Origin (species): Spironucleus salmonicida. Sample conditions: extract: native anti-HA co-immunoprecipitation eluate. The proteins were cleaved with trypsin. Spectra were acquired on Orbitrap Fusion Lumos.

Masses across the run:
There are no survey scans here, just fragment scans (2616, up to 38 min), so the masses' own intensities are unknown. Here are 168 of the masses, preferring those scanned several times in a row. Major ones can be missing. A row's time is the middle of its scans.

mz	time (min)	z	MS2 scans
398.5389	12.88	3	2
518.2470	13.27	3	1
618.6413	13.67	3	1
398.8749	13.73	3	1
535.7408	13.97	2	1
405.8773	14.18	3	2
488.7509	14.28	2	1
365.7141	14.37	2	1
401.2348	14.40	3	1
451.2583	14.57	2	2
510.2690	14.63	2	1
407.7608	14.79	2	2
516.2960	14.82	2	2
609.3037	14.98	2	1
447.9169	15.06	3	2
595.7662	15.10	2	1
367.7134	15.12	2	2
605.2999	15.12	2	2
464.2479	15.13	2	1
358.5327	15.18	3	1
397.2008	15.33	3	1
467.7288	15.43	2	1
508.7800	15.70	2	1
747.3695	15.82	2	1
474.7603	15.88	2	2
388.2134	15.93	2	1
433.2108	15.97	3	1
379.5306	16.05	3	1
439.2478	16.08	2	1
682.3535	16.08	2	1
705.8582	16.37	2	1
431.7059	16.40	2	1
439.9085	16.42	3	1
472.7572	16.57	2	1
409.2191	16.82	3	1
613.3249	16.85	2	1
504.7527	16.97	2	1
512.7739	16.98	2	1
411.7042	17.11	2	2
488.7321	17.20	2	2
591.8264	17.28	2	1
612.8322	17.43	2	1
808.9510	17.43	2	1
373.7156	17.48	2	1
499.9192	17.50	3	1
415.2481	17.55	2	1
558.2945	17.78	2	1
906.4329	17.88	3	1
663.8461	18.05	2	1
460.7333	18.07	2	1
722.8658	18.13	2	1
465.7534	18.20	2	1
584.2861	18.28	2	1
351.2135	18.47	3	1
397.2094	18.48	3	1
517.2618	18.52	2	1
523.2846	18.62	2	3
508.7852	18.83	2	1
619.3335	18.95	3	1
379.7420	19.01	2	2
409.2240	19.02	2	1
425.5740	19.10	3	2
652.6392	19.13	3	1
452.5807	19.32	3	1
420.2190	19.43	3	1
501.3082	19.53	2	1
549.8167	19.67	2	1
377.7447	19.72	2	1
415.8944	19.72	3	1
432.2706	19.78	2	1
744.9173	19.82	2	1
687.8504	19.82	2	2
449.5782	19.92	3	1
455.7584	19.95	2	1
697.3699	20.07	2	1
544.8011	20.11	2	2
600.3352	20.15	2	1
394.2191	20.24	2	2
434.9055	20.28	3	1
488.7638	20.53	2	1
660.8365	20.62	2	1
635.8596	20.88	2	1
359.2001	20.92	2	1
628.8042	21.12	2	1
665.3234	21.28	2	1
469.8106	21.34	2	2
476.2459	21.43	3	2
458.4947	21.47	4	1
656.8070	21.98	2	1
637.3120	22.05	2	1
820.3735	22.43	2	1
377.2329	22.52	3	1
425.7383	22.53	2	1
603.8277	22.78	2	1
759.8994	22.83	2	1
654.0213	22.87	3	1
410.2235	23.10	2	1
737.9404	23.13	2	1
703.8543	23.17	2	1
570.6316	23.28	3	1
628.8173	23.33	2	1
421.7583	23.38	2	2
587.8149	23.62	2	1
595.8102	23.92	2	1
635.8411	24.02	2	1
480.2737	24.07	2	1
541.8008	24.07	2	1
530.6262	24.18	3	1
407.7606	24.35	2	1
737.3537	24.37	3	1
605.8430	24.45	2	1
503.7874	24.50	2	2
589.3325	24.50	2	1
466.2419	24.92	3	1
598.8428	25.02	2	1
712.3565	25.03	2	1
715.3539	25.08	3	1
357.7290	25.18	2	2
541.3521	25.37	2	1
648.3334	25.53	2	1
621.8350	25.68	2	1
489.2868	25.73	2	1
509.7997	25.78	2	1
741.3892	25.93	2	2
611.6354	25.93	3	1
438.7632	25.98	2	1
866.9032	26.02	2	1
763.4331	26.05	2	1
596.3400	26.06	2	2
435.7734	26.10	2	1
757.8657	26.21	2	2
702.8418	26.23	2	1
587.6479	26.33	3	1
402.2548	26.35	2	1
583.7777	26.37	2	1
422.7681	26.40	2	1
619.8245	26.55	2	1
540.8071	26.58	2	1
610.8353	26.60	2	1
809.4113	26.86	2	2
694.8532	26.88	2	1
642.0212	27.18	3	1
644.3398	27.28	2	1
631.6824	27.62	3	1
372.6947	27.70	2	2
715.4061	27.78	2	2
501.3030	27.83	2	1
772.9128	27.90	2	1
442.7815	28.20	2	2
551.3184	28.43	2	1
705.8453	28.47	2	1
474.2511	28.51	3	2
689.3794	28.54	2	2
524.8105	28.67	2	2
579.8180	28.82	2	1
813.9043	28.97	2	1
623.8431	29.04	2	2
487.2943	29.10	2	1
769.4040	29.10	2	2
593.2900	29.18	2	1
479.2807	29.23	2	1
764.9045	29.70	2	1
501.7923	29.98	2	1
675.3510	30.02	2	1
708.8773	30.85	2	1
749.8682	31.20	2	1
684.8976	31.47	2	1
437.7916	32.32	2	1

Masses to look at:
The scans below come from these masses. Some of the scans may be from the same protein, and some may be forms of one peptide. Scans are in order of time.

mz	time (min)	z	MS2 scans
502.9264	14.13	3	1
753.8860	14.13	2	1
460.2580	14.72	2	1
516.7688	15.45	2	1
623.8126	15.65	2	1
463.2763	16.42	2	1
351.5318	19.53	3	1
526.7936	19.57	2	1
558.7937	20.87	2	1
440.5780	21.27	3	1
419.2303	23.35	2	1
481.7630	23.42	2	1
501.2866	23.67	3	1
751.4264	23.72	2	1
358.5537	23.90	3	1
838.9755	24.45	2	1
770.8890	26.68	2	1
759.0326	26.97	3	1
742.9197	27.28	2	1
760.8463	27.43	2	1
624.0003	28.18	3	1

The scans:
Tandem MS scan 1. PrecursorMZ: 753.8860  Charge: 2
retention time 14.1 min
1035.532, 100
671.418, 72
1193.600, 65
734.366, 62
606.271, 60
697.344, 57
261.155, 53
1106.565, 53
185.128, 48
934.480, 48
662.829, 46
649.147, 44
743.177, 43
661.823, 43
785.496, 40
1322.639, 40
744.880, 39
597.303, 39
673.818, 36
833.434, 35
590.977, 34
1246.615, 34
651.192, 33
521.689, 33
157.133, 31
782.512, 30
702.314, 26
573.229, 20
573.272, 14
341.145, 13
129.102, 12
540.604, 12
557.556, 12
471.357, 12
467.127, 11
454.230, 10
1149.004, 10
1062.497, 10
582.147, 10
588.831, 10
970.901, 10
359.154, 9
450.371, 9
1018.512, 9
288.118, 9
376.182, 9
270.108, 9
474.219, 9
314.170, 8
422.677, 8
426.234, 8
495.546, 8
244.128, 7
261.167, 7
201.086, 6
Peak labels: y1-H2O+ (129.102) | a2+ (157.133) | b2+ (185.128) | internal-AE (201.086) | y2-NH3+ (244.128) | y2+ (261.155) | internal-AES-H2O (270.108) | internal-AES (288.118) | b3+ (314.170) | y3-NH3+ (359.154) | y3+ (376.182) | b5-H2O+ (454.230) | internal-KTED (474.219) | y11++ (597.303) | y5+ (606.271) | y12++ (661.823) | y13++ (697.344) | y6+ (734.366) | precursor-H2O++ (744.880) | y7+ (833.434) | y8+ (934.480) | y9-NH3+ (1018.512) | y9+ (1035.532) | y10+ (1106.565) | y11+ (1193.600) | b12+ (1246.615) | y12+ (1322.639)
First choice: IAESATTVKTEDNK (99%)
Protein: Dynein intermediate chain (SS50377_10278, V6LYL8)

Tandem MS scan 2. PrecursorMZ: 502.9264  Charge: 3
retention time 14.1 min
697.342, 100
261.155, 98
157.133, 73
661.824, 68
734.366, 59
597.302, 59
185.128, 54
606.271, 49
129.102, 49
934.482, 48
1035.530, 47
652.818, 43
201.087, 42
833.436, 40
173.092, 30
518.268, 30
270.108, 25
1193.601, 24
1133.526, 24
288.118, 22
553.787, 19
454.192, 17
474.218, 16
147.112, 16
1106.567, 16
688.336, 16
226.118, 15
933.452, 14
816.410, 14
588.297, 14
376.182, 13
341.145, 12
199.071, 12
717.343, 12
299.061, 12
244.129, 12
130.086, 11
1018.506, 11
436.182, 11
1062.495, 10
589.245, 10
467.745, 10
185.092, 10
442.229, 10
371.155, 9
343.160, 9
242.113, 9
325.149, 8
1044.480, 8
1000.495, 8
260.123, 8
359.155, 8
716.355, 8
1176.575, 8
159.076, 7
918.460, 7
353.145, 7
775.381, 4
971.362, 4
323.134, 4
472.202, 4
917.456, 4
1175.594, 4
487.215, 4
The same neutral mass as scan 1, in a different charge state and at about the same time. Shared peaks include scan 1's y7+, y8+, y9+, y10+, y11+, y11++, y12++ and y13++.
Peak labels: y1-H2O+ (129.102) | y1-NH3+ (130.086) | y1+ (147.112) | a2+ (157.133) | internal-SA (159.076) | internal-AT (173.092) | b2+ (185.128) | internal-AE (201.087) | internal-SAT-H2O (242.113) | y2-NH3+ (244.129) | internal-SAT (260.123) | y2+ (261.155) | internal-AES-H2O (270.108) | internal-AES (288.118) | y3-NH3+ (359.155) | y3+ (376.182) | y8++ (467.745) | internal-KTED (474.218) | y4-H2O+ (487.215) | y9++ (518.268) | y10++ (553.787) | y11-H2O++ (588.297) | y5-NH3+ (589.245) | y11++ (597.302) | y5+ (606.271) | y12-H2O++ (652.818) | y12++ (661.824) | y13-H2O++ (688.336) | y13++ (697.342) | y6-H2O+ (716.355) | y6-NH3+ (717.343) | y6+ (734.366) | y7-NH3+ (816.410) | y7+ (833.436) | y8-NH3+ (917.456) | y8+ (934.482) | y9-NH3+ (1018.506) | y9+ (1035.530) | y10+ (1106.567) | y11-H2O+ (1175.594) | y11-NH3+ (1176.575) | y11+ (1193.601)
First choice: IAESATTVKTEDNK (99%)
Protein: Dynein intermediate chain (SS50377_10278, V6LYL8)

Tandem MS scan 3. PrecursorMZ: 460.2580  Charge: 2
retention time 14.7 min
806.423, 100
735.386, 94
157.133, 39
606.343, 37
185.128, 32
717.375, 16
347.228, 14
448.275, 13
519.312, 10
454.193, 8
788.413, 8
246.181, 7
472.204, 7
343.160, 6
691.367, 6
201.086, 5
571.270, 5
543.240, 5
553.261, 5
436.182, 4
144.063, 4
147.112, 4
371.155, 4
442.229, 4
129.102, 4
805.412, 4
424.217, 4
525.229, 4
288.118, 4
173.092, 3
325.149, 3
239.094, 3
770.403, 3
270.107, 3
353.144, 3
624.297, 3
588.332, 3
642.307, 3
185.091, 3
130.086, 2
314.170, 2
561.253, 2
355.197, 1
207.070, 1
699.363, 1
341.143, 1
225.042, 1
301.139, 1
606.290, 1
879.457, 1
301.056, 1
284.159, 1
Against scan 2, the neutral mass is about 587.26 Da lighter. The peaks in common include that scan's b2+ and y1+. Shifted by that mass: scan 2's y7+ to 246.181 (y2+ here), y8+ to 347.228 (y3+ here), y9+ to 448.275 (y4+ here), y10+ to 519.312 (y5+ here), y11+ to 606.343 (y6+ here).
Peak labels: y1-H2O+ (129.102) | y1-NH3+ (130.086) | y1+ (147.112) | a2+ (157.133) | internal-AT (173.092) | b2+ (185.128) | internal-AE (201.086) | y2+ (246.181) | internal-AES-H2O (270.107) | internal-AES (288.118) | b3+ (314.170) | y3+ (347.228) | y4+ (448.275) | y5+ (519.312) | y6-H2O+ (588.332) | y6+ (606.343) | y7-H2O+ (717.375) | y7+ (735.386) | y8-H2O+ (788.413) | y8+ (806.423)
First choice: IAESATTVK (99%)
Protein: Dynein intermediate chain (SS50377_10278, V6LYL8)

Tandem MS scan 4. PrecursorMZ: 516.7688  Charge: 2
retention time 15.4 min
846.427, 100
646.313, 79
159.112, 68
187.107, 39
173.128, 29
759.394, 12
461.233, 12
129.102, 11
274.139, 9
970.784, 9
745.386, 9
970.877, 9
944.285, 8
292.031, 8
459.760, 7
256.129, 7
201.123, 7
Peak labels: y1-H2O+ (129.102) | a2+ (159.112) | internal-SL-CO (173.128) | b2+ (187.107) | internal-SL (201.123) | b3-H2O+ (256.129) | b3+ (274.139) | y4+ (461.233) | y6+ (646.313) | y7+ (759.394) | y8+ (846.427)
First choice: SVSLGQGQEK (90%)
Protein: Dynein heavy chain (SS50377_11139, V6M597)

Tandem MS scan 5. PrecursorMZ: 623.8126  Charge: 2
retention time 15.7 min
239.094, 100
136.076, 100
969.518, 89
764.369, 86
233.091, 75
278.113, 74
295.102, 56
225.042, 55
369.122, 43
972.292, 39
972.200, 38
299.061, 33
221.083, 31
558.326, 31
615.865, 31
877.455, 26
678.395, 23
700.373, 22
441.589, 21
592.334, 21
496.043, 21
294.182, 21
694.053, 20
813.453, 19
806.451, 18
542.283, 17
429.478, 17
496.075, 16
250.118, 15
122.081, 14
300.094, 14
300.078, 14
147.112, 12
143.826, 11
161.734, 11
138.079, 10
Peak labels: Imm-Y (136.076) | y1+ (147.112) | a2+ (250.118) | b2+ (278.113) | y2+ (294.182) | y8++ (542.283) | y5+ (678.395) | y6+ (806.451) | y7+ (969.518)
First choice: YNYQQKQFK (99%)
Protein: Dynein intermediate chain (SS50377_10278, V6LYL8)

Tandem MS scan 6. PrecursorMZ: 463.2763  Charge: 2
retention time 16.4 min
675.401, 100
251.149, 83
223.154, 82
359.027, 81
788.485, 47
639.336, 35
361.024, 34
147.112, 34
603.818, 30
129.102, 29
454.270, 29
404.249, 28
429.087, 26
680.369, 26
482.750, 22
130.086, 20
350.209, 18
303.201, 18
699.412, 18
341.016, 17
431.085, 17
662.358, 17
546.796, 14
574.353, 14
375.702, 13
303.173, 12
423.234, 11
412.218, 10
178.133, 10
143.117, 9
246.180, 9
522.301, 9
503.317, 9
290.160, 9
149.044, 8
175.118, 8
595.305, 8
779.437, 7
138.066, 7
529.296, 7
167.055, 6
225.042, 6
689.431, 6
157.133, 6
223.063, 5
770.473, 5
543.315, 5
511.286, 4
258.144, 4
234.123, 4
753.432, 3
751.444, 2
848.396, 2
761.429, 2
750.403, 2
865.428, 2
Peak labels: y1-H2O+ (129.102) | y1-NH3+ (130.086) | y1+ (147.112) | a2+ (223.154) | y2+ (246.180) | b2+ (251.149) | internal-VTG (258.144) | b6-H2O++ (303.173) | y3+ (303.201) | y4+ (404.249) | b4+ (423.234) | precursor-H2O++ (454.270) | y5+ (503.317) | b5+ (522.301) | y6+ (574.353) | b7-H2O+ (662.358) | y7+ (675.401) | b7+ (680.369) | a8+ (751.444) | b8-H2O+ (761.429) | y8-H2O+ (770.473) | b8+ (779.437) | y8+ (788.485)
First choice: HLTAVTGVK (99%)
Protein: Dynein intermediate chain (SS50377_10278, V6LYL8)

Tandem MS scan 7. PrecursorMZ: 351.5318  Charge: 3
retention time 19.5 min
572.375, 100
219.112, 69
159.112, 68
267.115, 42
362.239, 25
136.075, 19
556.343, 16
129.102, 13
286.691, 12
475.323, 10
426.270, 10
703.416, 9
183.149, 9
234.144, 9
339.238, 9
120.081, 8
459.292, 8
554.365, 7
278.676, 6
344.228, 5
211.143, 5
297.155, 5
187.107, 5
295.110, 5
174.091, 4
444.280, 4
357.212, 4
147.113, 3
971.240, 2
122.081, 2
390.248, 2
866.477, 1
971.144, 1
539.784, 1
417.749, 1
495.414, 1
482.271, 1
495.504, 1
Peak labels: y1-H2O+ (129.102) | Imm-Y (136.075) | y1+ (147.113) | a2+ (159.112) | internal-PI-CO (183.149) | b2+ (187.107) | internal-PI (211.143) | y2+ (234.144) | internal-YM-CO (267.115) | y5++ (286.691) | internal-YM (295.110) | internal-PIK (339.238) | y3-H2O+ (344.228) | y3+ (362.239) | internal-PIKS (426.270) | y4+ (475.323) | y5-H2O+ (554.365) | y5+ (572.375) | y6+ (703.416) | y7+ (866.477)
First choice: SVYMPIKSK (99%)
Protein: Dynein intermediate chain (SS50377_10278, V6LYL8)

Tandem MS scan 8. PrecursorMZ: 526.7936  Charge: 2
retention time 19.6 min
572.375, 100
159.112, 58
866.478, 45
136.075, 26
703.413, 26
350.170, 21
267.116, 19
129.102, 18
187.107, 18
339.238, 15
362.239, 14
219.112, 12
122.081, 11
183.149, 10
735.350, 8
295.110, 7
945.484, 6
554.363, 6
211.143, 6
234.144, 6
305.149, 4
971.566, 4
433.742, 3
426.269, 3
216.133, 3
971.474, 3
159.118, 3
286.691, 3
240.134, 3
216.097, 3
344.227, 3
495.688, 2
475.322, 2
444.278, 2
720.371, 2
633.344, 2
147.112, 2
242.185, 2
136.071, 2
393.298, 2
Same neutral mass as scan 7, at another charge and at about the same time. Recurring here: that scan's y1+, y2+, y3+, y4+, y5+, y5++, y6+ and y7+.
Peak labels: y1-H2O+ (129.102) | Imm-Y (136.075) | y1+ (147.112) | a2+ (159.112) | internal-PI-CO (183.149) | b2+ (187.107) | internal-PI (211.143) | y2-H2O+ (216.133) | y2+ (234.144) | internal-IK (242.185) | internal-YM-CO (267.116) | y5++ (286.691) | internal-YM (295.110) | internal-PIK (339.238) | y3-H2O+ (344.227) | b3+ (350.170) | y3+ (362.239) | internal-PIKS (426.269) | y7++ (433.742) | y4+ (475.322) | y5-H2O+ (554.363) | y5+ (572.375) | y6+ (703.413) | y7+ (866.478)
First choice: SVYMPIKSK (99%)
Protein: Dynein intermediate chain (SS50377_10278, V6LYL8)

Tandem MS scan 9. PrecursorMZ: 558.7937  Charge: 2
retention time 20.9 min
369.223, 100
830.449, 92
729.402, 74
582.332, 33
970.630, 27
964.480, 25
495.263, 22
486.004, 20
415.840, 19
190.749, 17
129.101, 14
Peak labels: y3+ (369.223) | y5+ (582.332) | y6+ (729.402) | y7+ (830.449)
First choice: GTQTFNVPPR (90%)
Protein: Dynein intermediate chain (SS50377_10278, V6LYL8)

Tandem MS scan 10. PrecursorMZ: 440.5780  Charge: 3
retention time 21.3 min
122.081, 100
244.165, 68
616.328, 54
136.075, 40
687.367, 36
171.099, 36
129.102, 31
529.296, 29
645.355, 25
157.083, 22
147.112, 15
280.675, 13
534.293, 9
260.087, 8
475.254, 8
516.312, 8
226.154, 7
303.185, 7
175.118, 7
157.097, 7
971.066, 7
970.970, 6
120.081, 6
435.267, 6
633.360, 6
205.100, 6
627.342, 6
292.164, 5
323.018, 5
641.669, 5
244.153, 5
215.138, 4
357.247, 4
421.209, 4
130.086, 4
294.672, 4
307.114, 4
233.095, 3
Peak labels: y1-H2O+ (129.102) | y1-NH3+ (130.086) | Imm-Y (136.075) | y1+ (147.112) | y2-H2O+ (226.154) | y2+ (244.165) | internal-SGD (260.087) | b2+ (292.164) | y3+ (357.247) | b3+ (421.209) | y5+ (529.296) | b4+ (534.293) | y6+ (616.328) | b5+ (633.360) | y7+ (687.367)
First choice: YKELVASGDLPK (99%)
Protein: Uncharacterized protein (SS50377_13453, V6LPX8)

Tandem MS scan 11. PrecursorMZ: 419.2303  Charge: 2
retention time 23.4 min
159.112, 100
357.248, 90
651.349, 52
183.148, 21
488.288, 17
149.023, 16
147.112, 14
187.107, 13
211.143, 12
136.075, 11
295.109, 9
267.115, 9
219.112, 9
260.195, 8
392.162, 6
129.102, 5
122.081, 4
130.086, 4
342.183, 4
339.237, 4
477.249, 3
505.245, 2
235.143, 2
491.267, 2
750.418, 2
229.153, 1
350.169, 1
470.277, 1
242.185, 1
Against scan 8, this peptide measures about 215.13 Da lighter. The peaks in common include that scan's b2+, b3+ and y1+. Moved by the same mass: scan 8's y4+ to 260.195 (y2+ here), y5+ to 357.248 (y3+ here), y6+ to 488.288 (y4+ here), y7+ to 651.349 (y5+ here).
Peak labels: y1-H2O+ (129.102) | y1-NH3+ (130.086) | Imm-Y (136.075) | y1+ (147.112) | a2+ (159.112) | internal-PI-CO (183.148) | b2+ (187.107) | internal-PI (211.143) | y2-H2O+ (242.185) | y2+ (260.195) | internal-YM-CO (267.115) | internal-YM (295.109) | y3-H2O+ (339.237) | internal-MPI (342.183) | b3+ (350.169) | y3+ (357.248) | internal-YMP (392.162) | y4-H2O+ (470.277) | y4+ (488.288) | internal-YMPI (505.245) | y5+ (651.349) | y6+ (750.418)
First choice: SVYMPIK (95%)
Protein: Dynein intermediate chain (SS50377_10278, V6LYL8)

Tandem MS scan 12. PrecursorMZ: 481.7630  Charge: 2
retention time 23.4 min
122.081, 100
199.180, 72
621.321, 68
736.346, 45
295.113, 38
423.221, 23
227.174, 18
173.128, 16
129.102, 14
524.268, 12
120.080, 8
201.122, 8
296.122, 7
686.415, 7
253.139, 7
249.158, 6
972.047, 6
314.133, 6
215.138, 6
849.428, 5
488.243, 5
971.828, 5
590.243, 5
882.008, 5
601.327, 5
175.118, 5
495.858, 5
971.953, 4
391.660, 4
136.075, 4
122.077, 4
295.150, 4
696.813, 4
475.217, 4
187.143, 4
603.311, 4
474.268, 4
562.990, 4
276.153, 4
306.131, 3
Peak labels: Imm-F (120.080) | y1-H2O+ (129.102) | a2+ (199.180) | b2+ (227.174) | y2+ (276.153) | internal-DPT-H2O (296.122) | internal-DPT (314.133) | y3+ (423.221) | internal-PTFE (475.217) | y4+ (524.268) | y5-H2O+ (603.311) | y5+ (621.321) | y6+ (736.346) | y7+ (849.428)
First choice: LIDPTFEK (99%)
Protein: Dynein heavy chain (SS50377_11139, V6M597)

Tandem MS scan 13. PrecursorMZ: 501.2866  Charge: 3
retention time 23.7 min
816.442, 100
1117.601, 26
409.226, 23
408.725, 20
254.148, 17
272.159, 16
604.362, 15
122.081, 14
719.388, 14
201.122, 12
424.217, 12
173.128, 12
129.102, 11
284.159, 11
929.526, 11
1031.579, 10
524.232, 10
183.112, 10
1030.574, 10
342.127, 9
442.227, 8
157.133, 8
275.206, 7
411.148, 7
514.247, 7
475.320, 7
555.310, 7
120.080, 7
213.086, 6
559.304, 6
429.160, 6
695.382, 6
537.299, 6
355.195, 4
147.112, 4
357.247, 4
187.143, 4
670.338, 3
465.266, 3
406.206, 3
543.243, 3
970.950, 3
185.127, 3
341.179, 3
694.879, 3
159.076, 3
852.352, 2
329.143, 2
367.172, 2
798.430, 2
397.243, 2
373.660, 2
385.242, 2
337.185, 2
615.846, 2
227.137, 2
Peak labels: y1-H2O+ (129.102) | y1+ (147.112) | internal-AL-CO (157.133) | internal-SA (159.076) | a2+ (173.128) | b2-H2O+ (183.112) | internal-AL (185.127) | b2+ (201.122) | internal-PD (213.086) | b3-H2O+ (254.148) | b3+ (272.159) | y2+ (275.206) | internal-PDE (342.127) | a4+ (357.247) | b4+ (385.242) | y7++ (408.725) | internal-PDES (429.160) | y8++ (465.266) | y4+ (475.320) | b6-H2O+ (555.310) | y10++ (559.304) | y5+ (604.362) | y11++ (615.846) | internal-PDESIK (670.338) | y13++ (694.879) | y6+ (719.388) | y7-H2O+ (798.430) | y7+ (816.442) | y8+ (929.526) | y9+ (1030.574) | y9+ isotope (1031.579) | y10+ (1117.601)
First choice: ISALSTLPDESIKK (99%)
Protein: Dynein intermediate chain (SS50377_10278, V6LYL8)

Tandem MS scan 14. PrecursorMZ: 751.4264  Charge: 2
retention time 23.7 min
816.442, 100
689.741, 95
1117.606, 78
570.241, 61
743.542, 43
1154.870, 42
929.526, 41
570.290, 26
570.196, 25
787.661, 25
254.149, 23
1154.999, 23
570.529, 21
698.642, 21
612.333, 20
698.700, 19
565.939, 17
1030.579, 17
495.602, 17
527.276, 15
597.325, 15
Same neutral mass as scan 13, in a different charge state and at about the same time. Shared peaks include scan 13's y7+, y8+, y9+ and y10+.
Peak labels: b3-H2O+ (254.149) | y7+ (816.442) | y8+ (929.526) | y9+ (1030.579) | y10+ (1117.606)
First choice: ISALSTLPDESIKK (90%)
Protein: Dynein intermediate chain (SS50377_10278, V6LYL8)

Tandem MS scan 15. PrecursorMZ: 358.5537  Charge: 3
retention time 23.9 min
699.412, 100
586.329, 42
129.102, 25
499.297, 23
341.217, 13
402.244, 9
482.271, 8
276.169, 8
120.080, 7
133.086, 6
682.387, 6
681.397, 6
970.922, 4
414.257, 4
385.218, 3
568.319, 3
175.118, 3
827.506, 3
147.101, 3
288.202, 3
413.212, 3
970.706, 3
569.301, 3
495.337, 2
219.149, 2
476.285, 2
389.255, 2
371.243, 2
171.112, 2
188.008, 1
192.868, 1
Peak labels: Imm-F (120.080) | y1+ (175.118) | a2+ (219.149) | internal-FK (276.169) | y2+ (288.202) | y3-NH3+ (385.218) | internal-FKL (389.255) | y3+ (402.244) | y7++ (414.257) | internal-FKLS (476.285) | y4-NH3+ (482.271) | y4+ (499.297) | y5-H2O+ (568.319) | y5-NH3+ (569.301) | y5+ (586.329) | y6-H2O+ (681.397) | y6-NH3+ (682.387) | y6+ (699.412) | y7+ (827.506)
First choice: VFKLSPNLR (99%)
Protein: Dynein intermediate chain (SS50377_10278, V6LYL8)

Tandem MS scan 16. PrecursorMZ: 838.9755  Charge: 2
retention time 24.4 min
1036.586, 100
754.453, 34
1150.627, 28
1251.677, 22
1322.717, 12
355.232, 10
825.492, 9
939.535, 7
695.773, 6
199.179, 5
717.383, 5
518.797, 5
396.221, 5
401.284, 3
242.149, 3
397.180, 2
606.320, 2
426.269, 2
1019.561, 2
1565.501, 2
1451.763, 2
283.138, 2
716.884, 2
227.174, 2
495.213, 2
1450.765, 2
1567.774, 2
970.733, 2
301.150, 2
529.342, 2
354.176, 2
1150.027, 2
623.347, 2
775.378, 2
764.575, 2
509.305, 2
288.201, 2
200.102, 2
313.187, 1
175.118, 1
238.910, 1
Peak labels: y1+ (175.118) | a2+ (199.179) | internal-QA (200.102) | b2+ (227.174) | internal-LQ (242.149) | internal-PNA (283.138) | y2+ (288.201) | internal-QAT (301.150) | internal-LQA (313.187) | internal-PQQ (354.176) | b3+ (355.232) | internal-NPNA (397.180) | y3+ (401.284) | b4+ (426.269) | b5-H2O+ (509.305) | y9++ (518.797) | y4+ (529.342) | b6-H2O+ (623.347) | y13-H2O++ (716.884) | y13-NH3++ (717.383) | y6+ (754.453) | y7+ (825.492) | y8+ (939.535) | y9-NH3+ (1019.561) | y9+ (1036.586) | y10+ (1150.627) | y11+ (1251.677) | y12+ (1322.717) | y13+ (1450.765) | y13+ isotope (1451.763)
First choice: ILQATNPNAPQQLIR (99%)
Protein: Dynein intermediate chain (SS50377_10278, V6LYL8)

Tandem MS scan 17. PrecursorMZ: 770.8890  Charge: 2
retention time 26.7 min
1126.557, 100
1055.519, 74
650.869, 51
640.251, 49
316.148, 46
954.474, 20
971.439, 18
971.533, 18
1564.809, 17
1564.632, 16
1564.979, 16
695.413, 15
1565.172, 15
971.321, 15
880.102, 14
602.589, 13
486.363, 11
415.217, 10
Peak labels: b3+ (316.148) | b4+ (415.217) | y8+ (954.474) | y9+ (1055.519) | y10+ (1126.557)
First choice: SDLVATSSEDYLIK (90%)
Protein: Dynein intermediate chain (SS50377_10278, V6LYL8)

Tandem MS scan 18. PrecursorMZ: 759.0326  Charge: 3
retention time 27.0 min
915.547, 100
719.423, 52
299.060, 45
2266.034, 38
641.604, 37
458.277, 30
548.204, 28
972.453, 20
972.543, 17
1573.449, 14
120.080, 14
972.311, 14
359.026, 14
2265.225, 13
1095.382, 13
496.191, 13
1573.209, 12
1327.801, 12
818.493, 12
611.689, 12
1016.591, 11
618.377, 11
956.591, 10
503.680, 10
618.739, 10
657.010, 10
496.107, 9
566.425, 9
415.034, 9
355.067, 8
Peak labels: Imm-F (120.080) | y9++ (458.277) | b10-NH3++ (548.204) | y6+ (618.377) | y7+ (719.423) | y8+ (818.493) | y9+ (915.547) | y10+ (1016.591) | b10-NH3+ (1095.382)
First choice: QDSNEQHDSAFTPVTGLTSIK (90%)
Protein: Dynein intermediate chain (SS50377_10278, V6LYL8)

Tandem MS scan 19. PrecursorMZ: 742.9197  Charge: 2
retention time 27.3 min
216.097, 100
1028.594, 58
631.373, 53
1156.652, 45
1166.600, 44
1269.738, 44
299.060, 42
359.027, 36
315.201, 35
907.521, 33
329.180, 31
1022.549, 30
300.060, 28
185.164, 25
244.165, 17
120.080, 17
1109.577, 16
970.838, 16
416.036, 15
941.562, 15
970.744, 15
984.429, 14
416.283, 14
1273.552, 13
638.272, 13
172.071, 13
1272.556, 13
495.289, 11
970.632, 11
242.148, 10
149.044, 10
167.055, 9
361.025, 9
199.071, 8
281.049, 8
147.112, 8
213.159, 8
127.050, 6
Peak labels: y1+ (147.112) | b2-NH3+ (199.071) | b2+ (216.097) | internal-QL (242.148) | y2+ (244.165) | y3+ (315.201) | b3+ (329.180) | y9+ (941.562) | y10+ (1028.594) | y11+ (1156.652) | y12+ (1269.738)
First choice: SQLQSDATILIAPK (99%)
Protein: Dynein intermediate chain (SS50377_10278, V6LYL8)

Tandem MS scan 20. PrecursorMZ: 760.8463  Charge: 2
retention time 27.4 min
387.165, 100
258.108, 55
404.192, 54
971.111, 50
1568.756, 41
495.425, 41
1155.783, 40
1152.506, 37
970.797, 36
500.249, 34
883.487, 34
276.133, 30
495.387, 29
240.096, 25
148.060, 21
Peak labels: y1+ (148.060) | y2-H2O+ (258.108) | b2+ (276.133) | b3-NH3+ (387.165) | b3+ (404.192) | b4-NH3+ (500.249)
First choice: QFQLLDENQEQE (90%)
Protein: Uncharacterized protein (SS50377_16095, V6LK33)

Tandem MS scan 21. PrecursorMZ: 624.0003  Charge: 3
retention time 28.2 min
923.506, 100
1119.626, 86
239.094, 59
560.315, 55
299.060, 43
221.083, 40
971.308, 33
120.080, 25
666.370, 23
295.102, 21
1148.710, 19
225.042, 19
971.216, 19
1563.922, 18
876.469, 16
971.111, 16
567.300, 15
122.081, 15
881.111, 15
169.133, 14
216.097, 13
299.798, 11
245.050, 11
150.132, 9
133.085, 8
Peak labels: Imm-F (120.080) | internal-SQ (216.097) | y10++ (560.315) | y4+ (567.300) | y5+ (666.370) | y8+ (923.506) | y10+ (1119.626)
First choice: FSQSTSIPVSGIVWHPK (90%)
Protein: Dynein intermediate chain (SS50377_10278, V6LYL8)

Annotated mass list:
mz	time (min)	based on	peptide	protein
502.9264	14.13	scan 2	IAESATTVKTEDNK	Dynein intermediate chain (V6LYL8)
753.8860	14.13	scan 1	IAESATTVKTEDNK	Dynein intermediate chain (V6LYL8)
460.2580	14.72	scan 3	IAESATTVK	Dynein intermediate chain (V6LYL8)
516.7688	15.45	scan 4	SVSLGQGQEK	Dynein heavy chain (V6M597)
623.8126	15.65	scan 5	YNYQQKQFK	Dynein intermediate chain (V6LYL8)
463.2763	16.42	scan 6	HLTAVTGVK	Dynein intermediate chain (V6LYL8)
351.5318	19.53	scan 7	SVYMPIKSK	Dynein intermediate chain (V6LYL8)
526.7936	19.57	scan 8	SVYMPIKSK	Dynein intermediate chain (V6LYL8)
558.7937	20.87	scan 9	GTQTFNVPPR	Dynein intermediate chain (V6LYL8)
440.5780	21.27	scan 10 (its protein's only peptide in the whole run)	YKELVASGDLPK	Uncharacterized protein (V6LPX8) (rests on one peptide)
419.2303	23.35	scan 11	SVYMPIK	Dynein intermediate chain (V6LYL8)
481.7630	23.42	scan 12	LIDPTFEK	Dynein heavy chain (V6M597)
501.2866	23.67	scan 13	ISALSTLPDESIKK	Dynein intermediate chain (V6LYL8)
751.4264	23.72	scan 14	ISALSTLPDESIKK	Dynein intermediate chain (V6LYL8)
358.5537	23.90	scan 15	VFKLSPNLR	Dynein intermediate chain (V6LYL8)
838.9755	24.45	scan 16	ILQATNPNAPQQLIR	Dynein intermediate chain (V6LYL8)
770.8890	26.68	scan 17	SDLVATSSEDYLIK	Dynein intermediate chain (V6LYL8)
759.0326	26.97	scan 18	QDSNEQHDSAFTPVTGLTSIK	Dynein intermediate chain (V6LYL8)
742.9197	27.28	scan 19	SQLQSDATILIAPK	Dynein intermediate chain (V6LYL8)
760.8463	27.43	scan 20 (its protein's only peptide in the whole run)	QFQLLDENQEQE	Uncharacterized protein (V6LK33) (rests on one peptide)
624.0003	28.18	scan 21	FSQSTSIPVSGIVWHPK	Dynein intermediate chain (V6LYL8)

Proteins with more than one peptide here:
- Scans 1, 2, 3, 5, 6, 7, 8, 9, 11, 13, 14, 15, 16, 17, 18, 19 and 21: 14 peptides of Dynein intermediate chain (SS50377_10278, V6LYL8). These scans cover residues 42-65, 112-121, 184-211, 258-274, 363-371, 442-476, 530-543, 632-640 and 643-651 of its 692 residues.
- Scans 4 and 12: 2 peptides of Dynein heavy chain (SS50377_11139, V6M597). These scans cover residues 52-59 and 1945-1954 of its 2502 residues.